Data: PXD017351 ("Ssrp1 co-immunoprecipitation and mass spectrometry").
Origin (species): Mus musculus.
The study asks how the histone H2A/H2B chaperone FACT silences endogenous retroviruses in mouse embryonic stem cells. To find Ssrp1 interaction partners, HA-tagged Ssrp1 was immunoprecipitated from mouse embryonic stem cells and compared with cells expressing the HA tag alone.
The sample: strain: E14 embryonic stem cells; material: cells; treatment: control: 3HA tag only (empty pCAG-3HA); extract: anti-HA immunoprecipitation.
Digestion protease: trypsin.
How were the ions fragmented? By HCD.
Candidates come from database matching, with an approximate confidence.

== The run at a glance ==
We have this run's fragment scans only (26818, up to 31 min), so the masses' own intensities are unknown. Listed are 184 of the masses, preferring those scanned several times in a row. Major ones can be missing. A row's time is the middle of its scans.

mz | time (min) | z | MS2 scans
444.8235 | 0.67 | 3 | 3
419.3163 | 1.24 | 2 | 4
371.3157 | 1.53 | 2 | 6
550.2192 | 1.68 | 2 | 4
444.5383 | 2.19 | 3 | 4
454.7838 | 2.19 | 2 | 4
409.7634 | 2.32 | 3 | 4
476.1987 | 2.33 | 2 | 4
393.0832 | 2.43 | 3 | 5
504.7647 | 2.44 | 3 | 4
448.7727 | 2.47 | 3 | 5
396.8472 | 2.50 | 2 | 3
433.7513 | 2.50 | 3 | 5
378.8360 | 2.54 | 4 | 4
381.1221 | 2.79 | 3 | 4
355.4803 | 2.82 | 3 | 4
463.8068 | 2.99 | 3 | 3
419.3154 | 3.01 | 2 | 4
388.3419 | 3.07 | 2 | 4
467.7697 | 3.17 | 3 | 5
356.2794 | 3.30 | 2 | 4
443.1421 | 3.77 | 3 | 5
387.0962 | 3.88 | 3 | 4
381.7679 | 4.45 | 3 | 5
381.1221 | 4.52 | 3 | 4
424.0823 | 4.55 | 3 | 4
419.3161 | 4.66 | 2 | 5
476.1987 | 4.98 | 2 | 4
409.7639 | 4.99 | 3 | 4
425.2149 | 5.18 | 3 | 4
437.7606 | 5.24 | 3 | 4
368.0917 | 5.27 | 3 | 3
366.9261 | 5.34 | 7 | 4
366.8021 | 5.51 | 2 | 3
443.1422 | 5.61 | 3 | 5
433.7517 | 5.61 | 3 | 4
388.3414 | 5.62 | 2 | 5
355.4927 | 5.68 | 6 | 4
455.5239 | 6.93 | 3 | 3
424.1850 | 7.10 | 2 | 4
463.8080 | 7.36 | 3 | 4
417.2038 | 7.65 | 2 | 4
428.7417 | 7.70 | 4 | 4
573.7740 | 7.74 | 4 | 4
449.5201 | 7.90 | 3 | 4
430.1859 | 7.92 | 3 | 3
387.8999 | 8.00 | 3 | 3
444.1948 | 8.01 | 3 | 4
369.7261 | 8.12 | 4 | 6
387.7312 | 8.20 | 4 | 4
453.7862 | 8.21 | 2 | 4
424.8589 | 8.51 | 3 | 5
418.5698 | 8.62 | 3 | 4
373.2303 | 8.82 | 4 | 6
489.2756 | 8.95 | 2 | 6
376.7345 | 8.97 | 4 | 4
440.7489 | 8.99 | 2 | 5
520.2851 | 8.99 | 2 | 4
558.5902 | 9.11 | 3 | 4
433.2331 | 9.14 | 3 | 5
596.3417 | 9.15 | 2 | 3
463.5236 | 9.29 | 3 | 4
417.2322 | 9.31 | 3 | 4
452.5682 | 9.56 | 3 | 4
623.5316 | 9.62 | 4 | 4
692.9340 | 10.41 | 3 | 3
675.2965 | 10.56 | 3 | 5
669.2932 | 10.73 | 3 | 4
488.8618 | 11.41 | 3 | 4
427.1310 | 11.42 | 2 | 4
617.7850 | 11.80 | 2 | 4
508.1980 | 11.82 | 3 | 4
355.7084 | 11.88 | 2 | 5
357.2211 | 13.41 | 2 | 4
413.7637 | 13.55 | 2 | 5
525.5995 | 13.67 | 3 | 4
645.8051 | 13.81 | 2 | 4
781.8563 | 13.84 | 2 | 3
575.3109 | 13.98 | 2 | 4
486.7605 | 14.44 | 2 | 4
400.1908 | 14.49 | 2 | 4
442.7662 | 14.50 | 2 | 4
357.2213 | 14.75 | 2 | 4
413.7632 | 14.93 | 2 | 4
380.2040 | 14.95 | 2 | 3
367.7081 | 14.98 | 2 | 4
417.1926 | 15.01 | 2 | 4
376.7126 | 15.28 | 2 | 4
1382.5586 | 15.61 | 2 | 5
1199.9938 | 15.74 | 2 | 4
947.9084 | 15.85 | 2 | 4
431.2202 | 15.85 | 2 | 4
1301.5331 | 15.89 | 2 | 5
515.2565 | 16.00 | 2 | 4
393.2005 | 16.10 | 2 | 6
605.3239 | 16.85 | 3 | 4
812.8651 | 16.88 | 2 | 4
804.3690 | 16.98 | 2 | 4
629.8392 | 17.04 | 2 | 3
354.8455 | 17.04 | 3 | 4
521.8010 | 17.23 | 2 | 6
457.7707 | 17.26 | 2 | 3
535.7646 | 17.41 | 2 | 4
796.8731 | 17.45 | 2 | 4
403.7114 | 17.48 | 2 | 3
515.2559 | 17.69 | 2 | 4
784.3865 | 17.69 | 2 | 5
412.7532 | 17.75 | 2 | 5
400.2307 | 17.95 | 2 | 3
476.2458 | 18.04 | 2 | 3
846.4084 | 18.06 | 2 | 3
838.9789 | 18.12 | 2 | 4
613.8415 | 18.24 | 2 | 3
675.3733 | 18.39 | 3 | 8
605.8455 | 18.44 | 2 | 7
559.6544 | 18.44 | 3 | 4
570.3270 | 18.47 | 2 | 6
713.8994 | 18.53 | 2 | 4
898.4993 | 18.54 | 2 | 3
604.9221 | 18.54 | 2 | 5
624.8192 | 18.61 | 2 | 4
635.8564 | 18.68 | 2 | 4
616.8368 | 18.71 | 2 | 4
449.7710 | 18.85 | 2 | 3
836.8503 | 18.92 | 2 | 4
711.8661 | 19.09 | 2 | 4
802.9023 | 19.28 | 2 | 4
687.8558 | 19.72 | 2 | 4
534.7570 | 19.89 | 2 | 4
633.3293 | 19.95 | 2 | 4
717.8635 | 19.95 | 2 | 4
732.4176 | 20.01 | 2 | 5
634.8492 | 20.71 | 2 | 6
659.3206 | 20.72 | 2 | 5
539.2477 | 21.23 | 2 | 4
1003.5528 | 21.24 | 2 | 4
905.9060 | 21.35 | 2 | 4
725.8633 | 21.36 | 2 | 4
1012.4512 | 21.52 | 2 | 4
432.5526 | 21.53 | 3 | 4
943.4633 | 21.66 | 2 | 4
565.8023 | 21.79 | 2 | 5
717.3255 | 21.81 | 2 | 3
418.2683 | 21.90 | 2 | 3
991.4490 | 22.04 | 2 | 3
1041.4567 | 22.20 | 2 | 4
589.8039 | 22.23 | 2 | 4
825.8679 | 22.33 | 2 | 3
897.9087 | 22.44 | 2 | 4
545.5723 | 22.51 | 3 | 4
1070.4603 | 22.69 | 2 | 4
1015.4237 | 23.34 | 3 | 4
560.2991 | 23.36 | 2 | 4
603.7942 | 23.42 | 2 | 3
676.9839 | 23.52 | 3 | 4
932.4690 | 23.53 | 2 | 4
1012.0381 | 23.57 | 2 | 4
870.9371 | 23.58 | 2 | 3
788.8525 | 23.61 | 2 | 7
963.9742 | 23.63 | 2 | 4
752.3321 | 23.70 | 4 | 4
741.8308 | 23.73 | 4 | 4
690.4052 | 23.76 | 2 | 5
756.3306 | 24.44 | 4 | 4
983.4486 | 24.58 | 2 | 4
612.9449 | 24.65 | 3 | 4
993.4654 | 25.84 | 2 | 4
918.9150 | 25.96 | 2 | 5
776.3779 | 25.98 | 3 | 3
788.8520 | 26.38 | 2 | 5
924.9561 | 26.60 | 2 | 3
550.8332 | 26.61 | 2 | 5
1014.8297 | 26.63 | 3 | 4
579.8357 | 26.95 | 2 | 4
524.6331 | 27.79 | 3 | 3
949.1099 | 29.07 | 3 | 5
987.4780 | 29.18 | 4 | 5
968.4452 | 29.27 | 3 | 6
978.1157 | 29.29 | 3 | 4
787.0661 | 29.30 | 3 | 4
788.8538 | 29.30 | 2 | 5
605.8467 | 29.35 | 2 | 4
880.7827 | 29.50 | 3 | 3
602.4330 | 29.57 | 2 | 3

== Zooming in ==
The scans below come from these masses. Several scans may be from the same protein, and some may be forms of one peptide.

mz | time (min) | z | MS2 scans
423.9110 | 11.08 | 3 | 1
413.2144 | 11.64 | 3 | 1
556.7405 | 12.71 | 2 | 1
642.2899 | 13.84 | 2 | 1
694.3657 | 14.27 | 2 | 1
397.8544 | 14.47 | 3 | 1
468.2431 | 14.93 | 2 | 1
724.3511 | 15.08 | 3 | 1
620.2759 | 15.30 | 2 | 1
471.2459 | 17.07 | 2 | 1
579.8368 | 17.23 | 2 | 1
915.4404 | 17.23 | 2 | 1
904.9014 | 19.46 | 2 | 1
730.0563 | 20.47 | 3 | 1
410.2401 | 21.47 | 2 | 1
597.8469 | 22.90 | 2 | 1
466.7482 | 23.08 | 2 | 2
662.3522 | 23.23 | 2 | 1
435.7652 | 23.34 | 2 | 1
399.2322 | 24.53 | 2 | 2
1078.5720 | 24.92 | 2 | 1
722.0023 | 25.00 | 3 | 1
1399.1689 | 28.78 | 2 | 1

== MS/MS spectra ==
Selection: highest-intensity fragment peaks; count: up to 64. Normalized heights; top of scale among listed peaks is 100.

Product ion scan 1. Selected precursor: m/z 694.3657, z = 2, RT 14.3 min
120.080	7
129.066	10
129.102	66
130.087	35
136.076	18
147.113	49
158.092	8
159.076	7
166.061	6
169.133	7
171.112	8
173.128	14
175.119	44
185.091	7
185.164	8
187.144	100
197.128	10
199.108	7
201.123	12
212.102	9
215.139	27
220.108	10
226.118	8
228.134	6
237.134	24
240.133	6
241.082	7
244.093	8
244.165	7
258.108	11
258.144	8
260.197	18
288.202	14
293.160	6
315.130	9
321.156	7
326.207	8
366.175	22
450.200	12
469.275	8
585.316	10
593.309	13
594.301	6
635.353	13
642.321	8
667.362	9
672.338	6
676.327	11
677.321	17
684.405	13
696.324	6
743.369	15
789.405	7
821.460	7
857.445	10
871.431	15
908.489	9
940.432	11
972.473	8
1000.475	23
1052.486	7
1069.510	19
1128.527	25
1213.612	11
Candidate: RGELESAQEQIK [0.99]
Source protein: Centrosomal protein of 135 kDa (Cep135, Q6P5D4)
Fragment matches: 147.113 -> y1+ | 260.197 -> y2+ | 672.338 -> b6+ | 743.369 -> b7+ | 871.431 -> b8+ | 1000.475 -> b9+ | 1128.527 -> b10+ | 129.102 -> y1-H2O+ | 130.087 -> y1-NH3+ | 1213.612 -> y11-H2O+ | 972.473 -> a9+

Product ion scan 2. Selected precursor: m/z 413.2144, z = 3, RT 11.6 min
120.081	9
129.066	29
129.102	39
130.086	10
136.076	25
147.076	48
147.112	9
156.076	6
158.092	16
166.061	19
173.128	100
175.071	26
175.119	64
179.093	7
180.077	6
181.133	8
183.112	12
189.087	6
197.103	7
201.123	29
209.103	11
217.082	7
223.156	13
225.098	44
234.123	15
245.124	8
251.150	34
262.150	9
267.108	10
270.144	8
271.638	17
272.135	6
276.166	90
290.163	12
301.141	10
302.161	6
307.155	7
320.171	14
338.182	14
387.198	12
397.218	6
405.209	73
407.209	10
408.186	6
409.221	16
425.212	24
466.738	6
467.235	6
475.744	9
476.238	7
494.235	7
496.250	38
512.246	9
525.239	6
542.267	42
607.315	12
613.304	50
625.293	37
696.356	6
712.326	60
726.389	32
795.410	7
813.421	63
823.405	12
Candidate: SSLHSLAHETR [0.99]
Source protein: Centrosomal protein 43 (Cep43, Q66JX5)
Fragment matches: 175.119 -> y1+ | 276.166 -> y2+ | 405.209 -> y3+ | 542.267 -> y4+ | 271.638 -> y4++ | 613.304 -> y5+ | 307.155 -> y5++ | 726.389 -> y6+ | 813.421 -> y7+ | 475.744 -> y8++ | 175.071 -> b2+ | 425.212 -> b4+ | 512.246 -> b5+ | 158.092 -> y1-NH3+ | 387.198 -> y3-H2O+ | 525.239 -> y4-NH3+ | 795.410 -> y7-H2O+ | 466.738 -> y8-H2O++ | 467.235 -> y8-NH3++ | 270.144 -> b3-H2O+ | 494.235 -> b5-H2O+ | 607.315 -> b6-H2O+ | 147.076 -> a2+ | 397.218 -> a4+ | 173.128 -> SL-CO internal | 183.112 -> SL-H2O internal | 197.103 -> HS-CO internal | 201.123 -> SL internal | 209.103 -> AH internal | 223.156 -> LH-CO internal | 225.098 -> HS internal | 251.150 -> LH internal | 267.108 -> HE internal | 320.171 -> SLH-H2O internal | 338.182 -> SLH internal | 409.221 -> HSLA internal

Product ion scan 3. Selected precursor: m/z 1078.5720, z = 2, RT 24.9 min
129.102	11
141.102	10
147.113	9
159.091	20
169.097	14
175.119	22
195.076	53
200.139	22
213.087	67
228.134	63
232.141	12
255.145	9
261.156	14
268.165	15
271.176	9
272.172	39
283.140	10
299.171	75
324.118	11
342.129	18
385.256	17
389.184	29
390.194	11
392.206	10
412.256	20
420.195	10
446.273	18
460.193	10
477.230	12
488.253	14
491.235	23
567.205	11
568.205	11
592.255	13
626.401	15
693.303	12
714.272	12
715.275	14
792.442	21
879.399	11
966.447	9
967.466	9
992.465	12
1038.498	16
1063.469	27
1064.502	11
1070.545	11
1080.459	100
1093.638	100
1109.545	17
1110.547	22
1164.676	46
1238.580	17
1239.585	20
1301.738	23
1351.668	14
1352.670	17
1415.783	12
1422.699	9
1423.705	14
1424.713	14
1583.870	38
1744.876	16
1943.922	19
Candidate: NLALC[+58.0055]PANHAPLQEAAVIPR [0.90]
Source protein: Junction plakoglobin (Jup, Q02257)
Fragment matches: 175.119 -> y1+ | 272.172 -> y2+ | 385.256 -> y3+ | 626.401 -> y6+ | 1093.638 -> y10+ | 1164.676 -> y11+ | 1301.738 -> y12+ | 1415.783 -> y13+ | 1583.870 -> y15+ | 792.442 -> y15++ | 1744.876 -> y16+ | 228.134 -> b2+ | 299.171 -> b3+ | 412.256 -> b4+ | 992.465 -> b9+ | 255.145 -> y2-NH3+ | 200.139 -> a2+ | 271.176 -> a3+ | 141.102 -> PA-CO internal | 169.097 -> PA internal | 283.140 -> PAN internal | 491.235 -> PANHA internal

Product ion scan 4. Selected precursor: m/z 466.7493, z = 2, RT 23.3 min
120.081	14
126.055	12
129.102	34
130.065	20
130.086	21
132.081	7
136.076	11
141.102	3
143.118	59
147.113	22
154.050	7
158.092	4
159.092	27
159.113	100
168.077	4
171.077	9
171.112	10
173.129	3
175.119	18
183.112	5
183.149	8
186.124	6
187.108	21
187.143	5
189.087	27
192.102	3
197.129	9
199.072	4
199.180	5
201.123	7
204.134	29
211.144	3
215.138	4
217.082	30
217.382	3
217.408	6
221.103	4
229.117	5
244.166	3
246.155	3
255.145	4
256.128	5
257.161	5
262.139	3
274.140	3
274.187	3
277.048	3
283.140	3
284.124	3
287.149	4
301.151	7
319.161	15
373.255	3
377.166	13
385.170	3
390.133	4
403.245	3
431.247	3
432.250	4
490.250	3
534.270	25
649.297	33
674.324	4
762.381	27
Candidate: GIIDC[+58.0055]VVR [0.90]
Source protein: ADP/ATP translocase 1 (Slc25a4, P48962) (or a close relative)
Fragment matches: 175.119 -> y1+ | 274.187 -> y2+ | 373.255 -> y3+ | 534.270 -> y4+ | 649.297 -> y5+ | 762.381 -> y6+ | 171.112 -> b2+ | 158.092 -> y1-NH3+ | 257.161 -> y2-NH3+ | 143.118 -> a2+ | 390.133 -> IDC[+58.0055] internal

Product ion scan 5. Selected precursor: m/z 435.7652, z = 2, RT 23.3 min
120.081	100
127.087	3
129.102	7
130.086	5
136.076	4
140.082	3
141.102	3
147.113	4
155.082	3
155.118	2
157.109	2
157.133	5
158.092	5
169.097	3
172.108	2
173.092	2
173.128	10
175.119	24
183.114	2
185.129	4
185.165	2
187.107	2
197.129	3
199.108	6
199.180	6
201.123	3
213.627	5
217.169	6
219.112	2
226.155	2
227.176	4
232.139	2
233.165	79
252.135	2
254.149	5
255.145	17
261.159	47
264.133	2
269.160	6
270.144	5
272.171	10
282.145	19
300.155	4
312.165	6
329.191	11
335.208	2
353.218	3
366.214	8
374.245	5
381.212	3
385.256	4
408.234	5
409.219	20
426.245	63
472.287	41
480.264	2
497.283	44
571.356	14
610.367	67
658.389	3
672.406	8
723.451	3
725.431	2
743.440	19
Candidate: FLLAPPGR [0.99]
Source protein: Krueppel-like factor 2 (Klf2, Q60843)
Fragment matches: 175.119 -> y1+ | 232.139 -> y2+ | 329.191 -> y3+ | 426.245 -> y4+ | 213.627 -> y4++ | 497.283 -> y5+ | 610.367 -> y6+ | 723.451 -> y7+ | 261.159 -> b2+ | 374.245 -> b3+ | 157.109 -> y1-H2O+ | 158.092 -> y1-NH3+ | 312.165 -> y3-NH3+ | 408.234 -> y4-H2O+ | 409.219 -> y4-NH3+ | 233.165 -> a2+ | 127.087 -> PG-CO internal | 141.102 -> AP-CO internal | 155.082 -> PG internal | 157.133 -> LA-CO internal | 169.097 -> AP internal | 185.129 -> LA internal | 199.180 -> LL-CO internal | 227.176 -> LL internal | 252.135 -> PPG internal | 120.081 -> imm(F)

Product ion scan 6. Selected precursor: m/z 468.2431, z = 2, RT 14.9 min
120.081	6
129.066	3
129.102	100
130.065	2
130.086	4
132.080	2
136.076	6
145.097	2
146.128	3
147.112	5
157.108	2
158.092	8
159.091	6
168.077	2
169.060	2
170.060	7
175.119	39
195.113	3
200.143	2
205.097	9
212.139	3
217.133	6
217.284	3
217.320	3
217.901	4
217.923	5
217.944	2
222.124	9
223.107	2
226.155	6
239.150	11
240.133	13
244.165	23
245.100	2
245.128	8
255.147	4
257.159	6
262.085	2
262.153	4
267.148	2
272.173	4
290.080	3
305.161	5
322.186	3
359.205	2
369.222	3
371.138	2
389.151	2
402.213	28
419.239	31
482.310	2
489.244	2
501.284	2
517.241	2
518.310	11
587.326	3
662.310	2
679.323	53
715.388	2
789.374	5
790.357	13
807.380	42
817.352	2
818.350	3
Candidate: KQC[+58.0055]VPFR [0.90]
Source protein: Large ribosomal subunit protein uL22 (Rpl17, Q9CPR4)
Fragment matches: 175.119 -> y1+ | 322.186 -> y2+ | 419.239 -> y3+ | 518.310 -> y4+ | 679.323 -> y5+ | 807.380 -> y6+ | 257.159 -> b2+ | 517.241 -> b4+ | 157.108 -> y1-H2O+ | 158.092 -> y1-NH3+ | 305.161 -> y2-NH3+ | 402.213 -> y3-NH3+ | 501.284 -> y4-NH3+ | 790.357 -> y6-NH3+ | 239.150 -> b2-H2O+ | 240.133 -> b2-NH3+ | 217.133 -> PF-CO internal | 245.128 -> PF internal | 262.085 -> QC[+58.0055]-CO internal | 290.080 -> QC[+58.0055] internal | 389.151 -> QC[+58.0055]V internal | 120.081 -> imm(F)

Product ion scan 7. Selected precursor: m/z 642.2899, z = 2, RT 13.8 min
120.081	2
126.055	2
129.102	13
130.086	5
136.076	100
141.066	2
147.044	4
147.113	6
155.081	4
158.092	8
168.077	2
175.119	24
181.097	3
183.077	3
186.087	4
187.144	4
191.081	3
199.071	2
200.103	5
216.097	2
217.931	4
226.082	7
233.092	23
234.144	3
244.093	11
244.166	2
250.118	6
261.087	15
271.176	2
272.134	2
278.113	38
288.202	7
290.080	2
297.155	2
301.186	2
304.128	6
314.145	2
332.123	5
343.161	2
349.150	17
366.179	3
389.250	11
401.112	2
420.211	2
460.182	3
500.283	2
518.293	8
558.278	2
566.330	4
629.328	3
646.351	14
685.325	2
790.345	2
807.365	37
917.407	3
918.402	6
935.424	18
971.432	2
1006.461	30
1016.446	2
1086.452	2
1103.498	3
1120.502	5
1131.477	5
Candidate: YNAQC[+58.0055]QETIR [0.90]
Source protein: Midkine (Mdk, P12025)
Fragment matches: 175.119 -> y1+ | 288.202 -> y2+ | 389.250 -> y3+ | 518.293 -> y4+ | 646.351 -> y5+ | 807.365 -> y6+ | 935.424 -> y7+ | 1006.461 -> y8+ | 1120.502 -> y9+ | 278.113 -> b2+ | 349.150 -> b3+ | 158.092 -> y1-NH3+ | 271.176 -> y2-NH3+ | 500.283 -> y4-H2O+ | 629.328 -> y5-NH3+ | 790.345 -> y6-NH3+ | 917.407 -> y7-H2O+ | 918.402 -> y7-NH3+ | 261.087 -> b2-NH3+ | 332.123 -> b3-NH3+ | 460.182 -> b4-NH3+ | 250.118 -> a2+ | 186.087 -> NA internal | 200.103 -> AQ internal | 290.080 -> QC[+58.0055] internal | 314.145 -> NAQ internal | 136.076 -> imm(Y)

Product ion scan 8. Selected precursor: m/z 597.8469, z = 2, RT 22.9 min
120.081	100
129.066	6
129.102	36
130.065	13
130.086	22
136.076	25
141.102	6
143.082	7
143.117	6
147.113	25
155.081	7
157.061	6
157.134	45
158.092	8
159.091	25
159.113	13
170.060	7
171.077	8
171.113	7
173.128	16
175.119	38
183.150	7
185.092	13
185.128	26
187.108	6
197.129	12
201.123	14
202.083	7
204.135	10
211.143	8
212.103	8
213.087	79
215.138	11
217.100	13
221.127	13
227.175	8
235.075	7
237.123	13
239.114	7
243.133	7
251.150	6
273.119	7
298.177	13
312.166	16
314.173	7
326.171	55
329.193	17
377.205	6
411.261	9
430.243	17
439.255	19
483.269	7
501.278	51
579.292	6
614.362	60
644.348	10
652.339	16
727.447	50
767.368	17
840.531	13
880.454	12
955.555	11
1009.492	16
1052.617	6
Candidate: AAPDILIATPGR [0.99]
Source protein: Probable ATP-dependent RNA helicase DDX27 (Ddx27, Q921N6)
Fragment matches: 175.119 -> y1+ | 329.193 -> y3+ | 430.243 -> y4+ | 501.278 -> y5+ | 614.362 -> y6+ | 727.447 -> y7+ | 840.531 -> y8+ | 955.555 -> y9+ | 1052.617 -> y10+ | 143.082 -> b2+ | 158.092 -> y1-NH3+ | 312.166 -> y3-NH3+ | 483.269 -> y5-H2O+ | 326.171 -> PDI internal | 439.255 -> PDIL internal

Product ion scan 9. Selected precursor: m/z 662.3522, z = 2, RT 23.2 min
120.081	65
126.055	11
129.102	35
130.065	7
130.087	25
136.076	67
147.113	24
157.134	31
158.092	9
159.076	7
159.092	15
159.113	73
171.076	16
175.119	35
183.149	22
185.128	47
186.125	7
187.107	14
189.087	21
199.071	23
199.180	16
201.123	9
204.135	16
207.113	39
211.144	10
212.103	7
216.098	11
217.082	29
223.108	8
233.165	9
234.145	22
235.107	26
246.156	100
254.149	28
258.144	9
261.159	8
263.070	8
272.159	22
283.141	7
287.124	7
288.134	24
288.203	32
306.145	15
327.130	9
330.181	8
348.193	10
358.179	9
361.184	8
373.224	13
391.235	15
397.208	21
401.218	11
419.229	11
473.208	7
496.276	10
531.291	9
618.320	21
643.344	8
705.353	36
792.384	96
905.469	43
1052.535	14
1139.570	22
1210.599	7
Candidate: IASFLSSSAVDAR [0.99]
Source protein: Centrosomal protein 43 (Cep43, Q66JX5)
Fragment matches: 175.119 -> y1+ | 246.156 -> y2+ | 361.184 -> y3+ | 531.291 -> y5+ | 618.320 -> y6+ | 705.353 -> y7+ | 792.384 -> y8+ | 905.469 -> y9+ | 1052.535 -> y10+ | 1139.570 -> y11+ | 1210.599 -> y12+ | 185.128 -> b2+ | 272.159 -> b3+ | 419.229 -> b4+ | 158.092 -> y1-NH3+ | 254.149 -> b3-H2O+ | 401.218 -> b4-H2O+ | 157.134 -> a2+ | 391.235 -> a4+ | 159.076 -> AS internal | 201.123 -> LS internal | 207.113 -> SF-CO internal | 233.165 -> FL-CO internal | 235.107 -> SF internal | 258.144 -> SAV internal | 261.159 -> FL internal | 288.134 -> ASF-H2O internal | 306.145 -> ASF internal | 330.181 -> SFL-H2O internal | 348.193 -> SFL internal | 120.081 -> imm(F)

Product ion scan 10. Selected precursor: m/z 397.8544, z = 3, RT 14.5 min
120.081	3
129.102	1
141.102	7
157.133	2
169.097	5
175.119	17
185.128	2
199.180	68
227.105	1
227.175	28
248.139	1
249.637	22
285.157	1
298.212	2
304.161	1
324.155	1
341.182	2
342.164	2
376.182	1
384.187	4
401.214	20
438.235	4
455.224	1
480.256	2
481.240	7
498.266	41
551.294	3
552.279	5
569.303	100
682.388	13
Candidate: C[+58.0055]KHFELGGDK [0.60]; alternatively another sequence or form [0.40]
Source protein: Large ribosomal subunit protein eL42 (Rpl36a, P83882), if the peptide is right
Fragment matches: 376.182 -> y4+ | 129.102 -> y1-H2O+ | 120.081 -> imm(F)
Another precursor seems to contribute: IIAPPER (2+, m/z 398.24): 175.119 -> y1+ | 227.175 -> b2+ | 298.212 -> b3+ | 304.161 -> y2+ | 401.214 -> y3+ | 498.266 -> y4+ | 569.303 -> y5+ | 682.388 -> y6+

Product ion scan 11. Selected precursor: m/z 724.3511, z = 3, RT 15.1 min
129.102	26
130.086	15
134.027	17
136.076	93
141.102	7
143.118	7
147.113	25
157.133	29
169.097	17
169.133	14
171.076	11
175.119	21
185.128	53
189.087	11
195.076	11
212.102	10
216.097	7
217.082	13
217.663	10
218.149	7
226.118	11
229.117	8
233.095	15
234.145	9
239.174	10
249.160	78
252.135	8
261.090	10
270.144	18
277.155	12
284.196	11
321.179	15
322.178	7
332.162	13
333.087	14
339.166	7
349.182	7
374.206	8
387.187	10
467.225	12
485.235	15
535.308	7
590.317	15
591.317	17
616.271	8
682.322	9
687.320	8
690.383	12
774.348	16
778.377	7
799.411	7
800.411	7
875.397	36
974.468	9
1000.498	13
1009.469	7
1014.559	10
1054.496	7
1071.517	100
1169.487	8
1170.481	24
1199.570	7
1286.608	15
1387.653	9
Candidate: LAVC[+58.0055]GNPATSQPVTSSNHSSR [0.90]
Source protein: E3 ubiquitin-protein ligase NEDD4 (Nedd4, P46935)
Fragment matches: 175.119 -> y1+ | 349.182 -> y3+ | 687.320 -> y6+ | 774.348 -> y7+ | 875.397 -> y8+ | 974.468 -> y9+ | 1071.517 -> y10+ | 1199.570 -> y11+ | 1286.608 -> y12+ | 1387.653 -> y13+ | 778.377 -> y15++ | 185.128 -> b2+ | 284.196 -> b3+ | 616.271 -> b6+ | 1054.496 -> y10-NH3+ | 157.133 -> a2+ | 252.135 -> PAT-H2O internal | 270.144 -> PAT internal | 333.087 -> C[+58.0055]GN internal | 485.235 -> PATSQ internal

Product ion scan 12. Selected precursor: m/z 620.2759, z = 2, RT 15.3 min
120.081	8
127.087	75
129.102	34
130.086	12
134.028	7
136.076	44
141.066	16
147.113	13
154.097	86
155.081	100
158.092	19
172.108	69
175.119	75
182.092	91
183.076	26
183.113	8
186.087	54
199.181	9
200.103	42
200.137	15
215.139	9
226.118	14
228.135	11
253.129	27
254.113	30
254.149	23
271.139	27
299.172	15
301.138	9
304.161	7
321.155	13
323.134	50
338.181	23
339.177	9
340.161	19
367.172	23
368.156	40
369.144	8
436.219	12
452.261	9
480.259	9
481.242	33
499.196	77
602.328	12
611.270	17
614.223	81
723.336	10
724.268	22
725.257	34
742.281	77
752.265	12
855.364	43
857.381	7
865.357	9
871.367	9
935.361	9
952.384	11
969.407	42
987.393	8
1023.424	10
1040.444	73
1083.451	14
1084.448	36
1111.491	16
Candidate: QAANLQDC[+58.0055]YR [0.90]
Source protein: DNA mismatch repair protein Msh2 (Msh2, P43247)
Fragment matches: 175.119 -> y1+ | 338.181 -> y2+ | 499.196 -> y3+ | 614.223 -> y4+ | 742.281 -> y5+ | 855.364 -> y6+ | 969.407 -> y7+ | 1040.444 -> y8+ | 1111.491 -> y9+ | 200.103 -> b2+ | 271.139 -> b3+ | 158.092 -> y1-NH3+ | 321.155 -> y2-NH3+ | 724.268 -> y5-H2O+ | 725.257 -> y5-NH3+ | 952.384 -> y7-NH3+ | 1023.424 -> y8-NH3+ | 182.092 -> b2-H2O+ | 183.076 -> b2-NH3+ | 253.129 -> b3-H2O+ | 254.113 -> b3-NH3+ | 367.172 -> b4-H2O+ | 368.156 -> b4-NH3+ | 480.259 -> b5-H2O+ | 481.242 -> b5-NH3+ | 723.336 -> b7-H2O+ | 172.108 -> a2+ | 611.270 -> precursor-H2O++ | 186.087 -> AN internal | 200.137 -> NL-CO internal | 228.135 -> NL internal | 299.172 -> ANL internal | 136.076 -> imm(Y)

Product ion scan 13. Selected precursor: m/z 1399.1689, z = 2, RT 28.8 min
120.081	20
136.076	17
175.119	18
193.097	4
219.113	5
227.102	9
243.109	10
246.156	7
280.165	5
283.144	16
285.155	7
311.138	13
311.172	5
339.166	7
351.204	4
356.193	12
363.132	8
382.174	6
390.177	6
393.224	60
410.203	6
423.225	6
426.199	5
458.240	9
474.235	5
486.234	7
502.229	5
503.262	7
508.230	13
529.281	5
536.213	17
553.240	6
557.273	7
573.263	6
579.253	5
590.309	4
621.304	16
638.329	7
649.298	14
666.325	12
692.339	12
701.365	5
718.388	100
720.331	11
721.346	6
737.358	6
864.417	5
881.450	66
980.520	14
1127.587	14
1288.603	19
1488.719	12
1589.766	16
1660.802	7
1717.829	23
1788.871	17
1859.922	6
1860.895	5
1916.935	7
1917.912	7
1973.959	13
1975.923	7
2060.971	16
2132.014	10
Candidate: YFAGNLASGGAAGATSLC[+58.0055]FVYPLDFAR [0.90]
Source protein: ADP/ATP translocase 1 (Slc25a4, P48962) (or a close relative)
Fragment matches: 175.119 -> y1+ | 246.156 -> y2+ | 393.224 -> y3+ | 718.388 -> y6+ | 881.450 -> y7+ | 980.520 -> y8+ | 1127.587 -> y9+ | 1288.603 -> y10+ | 1488.719 -> y12+ | 1589.766 -> y13+ | 1660.802 -> y14+ | 1717.829 -> y15+ | 1788.871 -> y16+ | 1916.935 -> y18+ | 1973.959 -> y19+ | 2060.971 -> y20+ | 2132.014 -> y21+ | 311.138 -> b2+ | 382.174 -> b3+ | 553.240 -> b5+ | 666.325 -> b6+ | 737.358 -> b7+ | 701.365 -> y6-NH3+ | 864.417 -> y7-NH3+ | 536.213 -> b5-NH3+ | 649.298 -> b6-NH3+ | 720.331 -> b7-NH3+ | 283.144 -> a2+ | 638.329 -> a6+ | 219.113 -> FA internal | 243.109 -> AGN internal | 285.155 -> GNL internal | 356.193 -> AGNL internal | 390.177 -> FAGN internal | 120.081 -> imm(F) | 136.076 -> imm(Y)

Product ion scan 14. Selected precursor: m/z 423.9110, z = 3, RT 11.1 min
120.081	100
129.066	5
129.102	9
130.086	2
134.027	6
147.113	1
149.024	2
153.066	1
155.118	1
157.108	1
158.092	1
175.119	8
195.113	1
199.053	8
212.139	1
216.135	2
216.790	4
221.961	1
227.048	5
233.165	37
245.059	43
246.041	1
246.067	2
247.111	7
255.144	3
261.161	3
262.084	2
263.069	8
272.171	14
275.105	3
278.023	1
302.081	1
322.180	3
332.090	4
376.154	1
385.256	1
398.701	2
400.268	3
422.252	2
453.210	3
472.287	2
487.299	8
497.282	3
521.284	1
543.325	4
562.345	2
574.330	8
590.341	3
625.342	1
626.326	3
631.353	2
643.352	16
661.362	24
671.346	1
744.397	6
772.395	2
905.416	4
Candidate: RPPAPAHASPIR [0.85]; alternatively another sequence or form [0.15]
Source protein: Nestin (Nes, Q6P5H2)
Fragment matches: 175.119 -> y1+ | 385.256 -> y3+ | 472.287 -> y4+ | 543.325 -> y5+ | 422.252 -> b4+ | 590.341 -> b6+ | 157.108 -> y1-H2O+ | 158.092 -> y1-NH3+ | 562.345 -> a6+

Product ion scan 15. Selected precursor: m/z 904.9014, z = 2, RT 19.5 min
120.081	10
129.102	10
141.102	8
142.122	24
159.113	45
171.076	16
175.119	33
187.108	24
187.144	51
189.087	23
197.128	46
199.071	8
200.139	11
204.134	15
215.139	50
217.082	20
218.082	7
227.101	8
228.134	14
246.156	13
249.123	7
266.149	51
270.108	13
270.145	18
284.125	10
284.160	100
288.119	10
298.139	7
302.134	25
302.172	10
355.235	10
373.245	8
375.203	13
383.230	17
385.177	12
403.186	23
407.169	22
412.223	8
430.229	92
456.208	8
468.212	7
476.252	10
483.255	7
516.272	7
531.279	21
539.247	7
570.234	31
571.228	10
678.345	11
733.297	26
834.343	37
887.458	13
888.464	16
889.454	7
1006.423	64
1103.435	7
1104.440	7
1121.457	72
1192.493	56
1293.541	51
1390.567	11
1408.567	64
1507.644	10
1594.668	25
Candidate: ITSVDTADTATYYC[+58.0055]AR [0.90]
Source protein: Immunoglobulin heavy variable V8-12 (Ighv8-12, A0A0G2JDE1)
Fragment matches: 175.119 -> y1+ | 246.156 -> y2+ | 407.169 -> y3+ | 570.234 -> y4+ | 733.297 -> y5+ | 834.343 -> y6+ | 1006.423 -> y8+ | 1121.457 -> y9+ | 1192.493 -> y10+ | 1293.541 -> y11+ | 1408.567 -> y12+ | 1507.644 -> y13+ | 1594.668 -> y14+ | 215.139 -> b2+ | 302.172 -> b3+ | 1104.440 -> y9-NH3+ | 1390.567 -> y12-H2O+ | 197.128 -> b2-H2O+ | 284.160 -> b3-H2O+ | 383.230 -> b4-H2O+ | 187.144 -> a2+ | 159.113 -> SV-CO internal | 171.076 -> TS-H2O internal | 187.108 -> SV internal | 189.087 -> TS internal | 199.071 -> DT-H2O internal | 217.082 -> DT internal | 270.108 -> DTA-H2O internal | 284.125 -> SVD-H2O internal | 288.119 -> DTA internal | 302.134 -> SVD internal

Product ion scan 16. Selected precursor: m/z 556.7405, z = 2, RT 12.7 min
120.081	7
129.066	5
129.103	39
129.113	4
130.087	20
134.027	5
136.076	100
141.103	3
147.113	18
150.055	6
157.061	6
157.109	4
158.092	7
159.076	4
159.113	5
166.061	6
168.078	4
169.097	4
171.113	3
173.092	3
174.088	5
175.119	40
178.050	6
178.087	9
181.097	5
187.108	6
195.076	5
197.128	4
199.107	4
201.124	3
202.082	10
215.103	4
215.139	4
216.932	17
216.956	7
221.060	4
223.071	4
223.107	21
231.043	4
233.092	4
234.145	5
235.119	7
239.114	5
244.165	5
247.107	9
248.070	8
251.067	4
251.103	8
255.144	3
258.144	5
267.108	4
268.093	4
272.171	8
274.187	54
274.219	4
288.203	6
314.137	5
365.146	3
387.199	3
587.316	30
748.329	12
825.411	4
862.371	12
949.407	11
Candidate: YSNC[+58.0055]PTDVR [0.90]
Source protein: Origin recognition complex subunit 4 (Orc4, O88708)
Fragment matches: 175.119 -> y1+ | 274.187 -> y2+ | 587.316 -> y5+ | 748.329 -> y6+ | 862.371 -> y7+ | 949.407 -> y8+ | 251.103 -> b2+ | 365.146 -> b3+ | 157.109 -> y1-H2O+ | 158.092 -> y1-NH3+ | 233.092 -> b2-H2O+ | 223.107 -> a2+ | 171.113 -> PT-CO internal | 174.088 -> SN-CO internal | 181.097 -> PT-H2O internal | 187.108 -> DV-CO internal | 199.107 -> PT internal | 202.082 -> SN internal | 215.103 -> DV internal | 314.137 -> PTD internal | 129.113 -> imm(R) | 136.076 -> imm(Y)

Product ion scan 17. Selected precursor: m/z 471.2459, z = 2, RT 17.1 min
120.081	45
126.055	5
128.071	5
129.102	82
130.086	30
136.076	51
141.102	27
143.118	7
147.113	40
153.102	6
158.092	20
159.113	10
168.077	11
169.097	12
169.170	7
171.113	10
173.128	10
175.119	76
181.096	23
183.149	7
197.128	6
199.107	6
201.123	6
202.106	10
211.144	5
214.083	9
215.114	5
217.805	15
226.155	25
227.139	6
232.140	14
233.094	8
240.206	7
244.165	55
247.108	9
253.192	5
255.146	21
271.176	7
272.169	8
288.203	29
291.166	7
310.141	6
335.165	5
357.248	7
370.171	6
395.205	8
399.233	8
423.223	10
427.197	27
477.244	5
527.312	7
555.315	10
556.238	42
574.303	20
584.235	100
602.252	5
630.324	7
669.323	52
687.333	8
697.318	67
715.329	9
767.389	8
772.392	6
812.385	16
Candidate: VPEPC[+58.0055]LPK as its M+1 isotope [0.55]; alternatively another sequence or form [0.45]
Source protein: Cornifin-B (Sprr1b, Q62267), if the peptide is right
Fragment matches: 147.113 -> y1+ | 244.165 -> y2+ | 357.248 -> y3+ | 197.128 -> b2+ | 423.223 -> b4+ | 584.235 -> b5+ | 697.318 -> b6+ | 129.102 -> y1-H2O+ | 130.086 -> y1-NH3+ | 226.155 -> y2-H2O+ | 227.139 -> y2-NH3+ | 556.238 -> a5+ | 669.323 -> a6+

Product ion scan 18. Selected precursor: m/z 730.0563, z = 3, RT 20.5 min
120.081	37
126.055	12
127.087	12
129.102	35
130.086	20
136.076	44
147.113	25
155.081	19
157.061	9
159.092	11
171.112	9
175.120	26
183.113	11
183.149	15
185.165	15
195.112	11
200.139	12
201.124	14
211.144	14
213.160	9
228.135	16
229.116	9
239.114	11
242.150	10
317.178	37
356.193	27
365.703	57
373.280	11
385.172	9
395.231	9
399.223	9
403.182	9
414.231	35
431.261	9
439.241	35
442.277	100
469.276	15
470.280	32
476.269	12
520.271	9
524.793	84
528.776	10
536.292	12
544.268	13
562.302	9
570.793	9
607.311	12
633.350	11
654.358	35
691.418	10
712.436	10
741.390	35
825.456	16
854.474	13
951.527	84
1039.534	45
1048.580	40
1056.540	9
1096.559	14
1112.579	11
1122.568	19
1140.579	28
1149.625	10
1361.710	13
Candidate: GPAGRPPPPPDTPPLSPDGPLR [0.99]
Source protein: Krueppel-like factor 2 (Klf2, Q60843)
Fragment matches: 175.120 -> y1+ | 442.277 -> y4+ | 654.358 -> y6+ | 741.390 -> y7+ | 854.474 -> y8+ | 951.527 -> y9+ | 476.269 -> y9++ | 1048.580 -> y10+ | 524.793 -> y10++ | 1149.625 -> y11+ | 1361.710 -> y13+ | 155.081 -> b2+ | 439.241 -> b5+ | 536.292 -> b6+ | 633.350 -> b7+ | 317.178 -> b7++ | 365.703 -> b8++ | 414.231 -> b9++ | 1039.534 -> b11+ | 520.271 -> b11++ | 1140.579 -> b12+ | 570.793 -> b12++ | 1122.568 -> b12-H2O+ | 127.087 -> a2+ | 1112.579 -> a12+ | 183.113 -> LS-H2O internal | 183.149 -> PL-CO internal | 195.112 -> PP internal | 201.124 -> LS internal | 211.144 -> PL internal | 395.231 -> PPLS internal | 607.311 -> PPLSPD internal

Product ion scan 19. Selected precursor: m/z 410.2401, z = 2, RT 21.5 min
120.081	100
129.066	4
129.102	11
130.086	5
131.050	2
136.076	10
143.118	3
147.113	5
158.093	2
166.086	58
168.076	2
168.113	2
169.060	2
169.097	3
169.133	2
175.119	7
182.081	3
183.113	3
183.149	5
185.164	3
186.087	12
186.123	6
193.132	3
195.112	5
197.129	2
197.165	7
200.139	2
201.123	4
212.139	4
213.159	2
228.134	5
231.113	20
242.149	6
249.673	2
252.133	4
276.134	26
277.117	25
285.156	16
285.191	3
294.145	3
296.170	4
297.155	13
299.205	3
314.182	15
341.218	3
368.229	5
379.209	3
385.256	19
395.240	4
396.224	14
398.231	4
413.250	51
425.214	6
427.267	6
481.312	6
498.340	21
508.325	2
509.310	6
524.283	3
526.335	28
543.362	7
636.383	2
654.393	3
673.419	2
Candidate: KGQVIQF [0.98]
Source protein: Large ribosomal subunit protein eL42 (Rpl36a, P83882)
Fragment matches: 166.086 -> y1+ | 294.145 -> y2+ | 186.123 -> b2+ | 314.182 -> b3+ | 413.250 -> b4+ | 526.335 -> b5+ | 654.393 -> b6+ | 276.134 -> y2-H2O+ | 277.117 -> y2-NH3+ | 168.113 -> b2-H2O+ | 169.097 -> b2-NH3+ | 296.170 -> b3-H2O+ | 297.155 -> b3-NH3+ | 395.240 -> b4-H2O+ | 396.224 -> b4-NH3+ | 508.325 -> b5-H2O+ | 509.310 -> b5-NH3+ | 636.383 -> b6-H2O+ | 385.256 -> a4+ | 498.340 -> a5+ | 158.093 -> GQ-CO internal | 185.164 -> VI-CO internal | 186.087 -> GQ internal | 200.139 -> QV-CO internal | 213.159 -> VI internal | 228.134 -> QV internal | 242.149 -> IQ internal | 285.156 -> GQV internal | 341.218 -> QVI internal | 120.081 -> imm(F)

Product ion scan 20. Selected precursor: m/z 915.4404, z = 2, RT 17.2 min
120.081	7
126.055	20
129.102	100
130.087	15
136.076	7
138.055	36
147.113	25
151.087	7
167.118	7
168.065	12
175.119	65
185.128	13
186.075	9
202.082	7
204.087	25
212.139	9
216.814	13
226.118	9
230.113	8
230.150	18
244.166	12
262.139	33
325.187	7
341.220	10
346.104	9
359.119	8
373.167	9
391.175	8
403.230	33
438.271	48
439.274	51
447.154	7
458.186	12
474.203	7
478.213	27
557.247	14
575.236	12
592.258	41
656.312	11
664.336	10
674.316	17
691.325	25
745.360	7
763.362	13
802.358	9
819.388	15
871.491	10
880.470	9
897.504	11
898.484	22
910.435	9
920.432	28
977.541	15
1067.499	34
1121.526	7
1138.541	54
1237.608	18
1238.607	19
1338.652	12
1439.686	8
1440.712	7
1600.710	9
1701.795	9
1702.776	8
Candidate: KTC[+58.0055]TTVAFTQVNSEDK [0.90]
Source protein: Large ribosomal subunit protein eL8 (Rpl7a, P12970)
Fragment matches: 147.113 -> y1+ | 262.139 -> y2+ | 478.213 -> y4+ | 592.258 -> y5+ | 691.325 -> y6+ | 819.388 -> y7+ | 920.432 -> y8+ | 1067.499 -> y9+ | 1138.541 -> y10+ | 1237.608 -> y11+ | 1338.652 -> y12+ | 1600.710 -> y14+ | 230.150 -> b2+ | 763.362 -> b7+ | 910.435 -> b8+ | 1238.607 -> b11+ | 1439.686 -> b13+ | 129.102 -> y1-H2O+ | 130.087 -> y1-NH3+ | 373.167 -> y3-H2O+ | 575.236 -> y5-NH3+ | 802.358 -> y7-NH3+ | 212.139 -> b2-H2O+ | 474.203 -> b4-H2O+ | 674.316 -> b6-H2O+ | 745.360 -> b7-H2O+ | 1121.526 -> b10-H2O+ | 202.082 -> NS internal | 230.113 -> TQ internal | 120.081 -> imm(F)

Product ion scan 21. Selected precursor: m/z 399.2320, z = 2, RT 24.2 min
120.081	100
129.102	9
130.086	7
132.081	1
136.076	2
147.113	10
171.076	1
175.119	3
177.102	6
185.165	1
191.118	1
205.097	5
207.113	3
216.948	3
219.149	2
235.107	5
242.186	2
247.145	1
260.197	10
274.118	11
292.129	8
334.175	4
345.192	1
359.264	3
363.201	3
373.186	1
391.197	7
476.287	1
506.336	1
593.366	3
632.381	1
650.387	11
Candidate: FGSFVLK [0.99]
Source protein: Uridine 5'-monophosphate synthase (Umps, P13439)
Fragment matches: 147.113 -> y1+ | 260.197 -> y2+ | 359.264 -> y3+ | 506.336 -> y4+ | 593.366 -> y5+ | 650.387 -> y6+ | 205.097 -> b2+ | 292.129 -> b3+ | 129.102 -> y1-H2O+ | 130.086 -> y1-NH3+ | 242.186 -> y2-H2O+ | 632.381 -> y6-H2O+ | 274.118 -> b3-H2O+ | 177.102 -> a2+ | 207.113 -> SF-CO internal | 219.149 -> FV-CO internal | 235.107 -> SF internal | 247.145 -> FV internal | 334.175 -> SFV internal | 391.197 -> GSFV internal | 120.081 -> imm(F)

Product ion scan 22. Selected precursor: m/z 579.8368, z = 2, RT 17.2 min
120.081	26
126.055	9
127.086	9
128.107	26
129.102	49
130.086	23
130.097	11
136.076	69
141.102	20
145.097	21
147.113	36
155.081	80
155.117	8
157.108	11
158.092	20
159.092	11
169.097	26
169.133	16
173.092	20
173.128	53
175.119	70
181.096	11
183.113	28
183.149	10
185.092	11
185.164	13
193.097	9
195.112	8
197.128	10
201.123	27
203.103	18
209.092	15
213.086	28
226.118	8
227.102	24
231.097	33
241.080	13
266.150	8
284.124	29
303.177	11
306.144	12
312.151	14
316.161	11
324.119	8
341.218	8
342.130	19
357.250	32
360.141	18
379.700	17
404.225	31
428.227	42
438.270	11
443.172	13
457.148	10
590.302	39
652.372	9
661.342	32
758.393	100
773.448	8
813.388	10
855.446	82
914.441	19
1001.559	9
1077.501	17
Candidate: unassigned

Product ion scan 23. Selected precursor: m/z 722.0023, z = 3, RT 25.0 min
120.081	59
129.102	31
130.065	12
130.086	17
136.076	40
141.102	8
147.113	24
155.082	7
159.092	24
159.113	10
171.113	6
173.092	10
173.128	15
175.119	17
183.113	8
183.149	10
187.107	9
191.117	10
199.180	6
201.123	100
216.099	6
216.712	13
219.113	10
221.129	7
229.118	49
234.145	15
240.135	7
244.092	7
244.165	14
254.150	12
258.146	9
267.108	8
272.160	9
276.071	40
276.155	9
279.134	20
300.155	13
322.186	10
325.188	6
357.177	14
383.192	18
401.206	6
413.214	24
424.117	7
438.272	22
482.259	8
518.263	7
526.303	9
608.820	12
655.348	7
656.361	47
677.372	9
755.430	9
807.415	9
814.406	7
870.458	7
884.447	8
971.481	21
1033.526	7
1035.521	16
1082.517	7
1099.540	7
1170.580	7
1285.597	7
Candidate: DLATVAFC[+58.0055]DAQSTQEIHEK [0.90]
Source protein: C-terminal-binding protein 2 (Ctbp2, P56546)
Fragment matches: 147.113 -> y1+ | 276.155 -> y2+ | 413.214 -> y3+ | 526.303 -> y4+ | 655.348 -> y5+ | 884.447 -> y7+ | 971.481 -> y8+ | 1099.540 -> y9+ | 1170.580 -> y10+ | 1285.597 -> y11+ | 229.118 -> b2+ | 300.155 -> b3+ | 401.206 -> b4+ | 129.102 -> y1-H2O+ | 130.086 -> y1-NH3+ | 258.146 -> y2-H2O+ | 1082.517 -> y9-NH3+ | 383.192 -> b4-H2O+ | 482.259 -> b5-H2O+ | 201.123 -> a2+ | 272.160 -> a3+ | 155.082 -> AT-H2O internal | 171.113 -> VA internal | 173.092 -> AT internal | 191.117 -> AF-CO internal | 216.099 -> QS internal | 219.113 -> AF internal | 267.108 -> HE internal | 424.117 -> FC[+58.0055]D internal | 120.081 -> imm(F)

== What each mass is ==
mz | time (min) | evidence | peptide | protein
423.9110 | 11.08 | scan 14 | RPPAPAHASPIR | Nes
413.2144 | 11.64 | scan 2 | SSLHSLAHETR | Cep43
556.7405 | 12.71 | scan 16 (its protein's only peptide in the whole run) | YSNC[+58.0055]PTDVR | Orc4 (rests on one peptide)
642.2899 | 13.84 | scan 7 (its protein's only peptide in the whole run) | YNAQC[+58.0055]QETIR | Mdk (rests on one peptide)
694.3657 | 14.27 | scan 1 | RGELESAQEQIK | Cep135
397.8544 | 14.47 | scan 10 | C[+58.0055]KHFELGGDK (uncertain) | Rpl36a, if the peptide is right
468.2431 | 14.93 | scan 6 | KQC[+58.0055]VPFR | Rpl17
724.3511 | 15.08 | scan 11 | LAVC[+58.0055]GNPATSQPVTSSNHSSR | Nedd4
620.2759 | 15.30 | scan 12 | QAANLQDC[+58.0055]YR | Msh2
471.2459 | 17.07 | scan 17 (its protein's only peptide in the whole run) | VPEPC[+58.0055]LPK as its M+1 isotope (uncertain) | Sprr1b, if the peptide is right (rests on one peptide)
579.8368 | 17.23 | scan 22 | unlabelled | -
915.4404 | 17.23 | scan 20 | KTC[+58.0055]TTVAFTQVNSEDK | Rpl7a
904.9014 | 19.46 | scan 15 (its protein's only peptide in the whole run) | ITSVDTADTATYYC[+58.0055]AR | Ighv8-12 (rests on one peptide)
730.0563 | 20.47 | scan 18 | GPAGRPPPPPDTPPLSPDGPLR | Klf2
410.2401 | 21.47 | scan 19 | KGQVIQF | Rpl36a
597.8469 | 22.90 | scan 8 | AAPDILIATPGR | Ddx27
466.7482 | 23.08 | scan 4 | GIIDC[+58.0055]VVR | Slc25a4 (or a close relative)
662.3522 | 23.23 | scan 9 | IASFLSSSAVDAR | Cep43
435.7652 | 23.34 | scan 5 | FLLAPPGR | Klf2
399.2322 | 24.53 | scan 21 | FGSFVLK | Umps
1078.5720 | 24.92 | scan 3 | NLALC[+58.0055]PANHAPLQEAAVIPR | Jup
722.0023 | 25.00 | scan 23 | DLATVAFC[+58.0055]DAQSTQEIHEK | Ctbp2
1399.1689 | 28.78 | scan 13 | YFAGNLASGGAAGATSLC[+58.0055]FVYPLDFAR | Slc25a4 (or a close relative)

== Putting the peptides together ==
- Scans 2 and 9: 2 peptides of Centrosomal protein 43 (Cep43, Q66JX5). These scans cover residues 215-238 of its 399 residues.
- Scans 4 and 13: 2 peptides of ADP/ATP translocase 1 (Slc25a4, P48962). These scans cover residues 53-60 and 112-138 of its 298 residues. Each could also come from a close relative.
- Scans 5 and 18: 2 peptides of Krueppel-like factor 2 (Klf2, Q60843). These scans cover residues 111-118 and 160-181 of its 354 residues.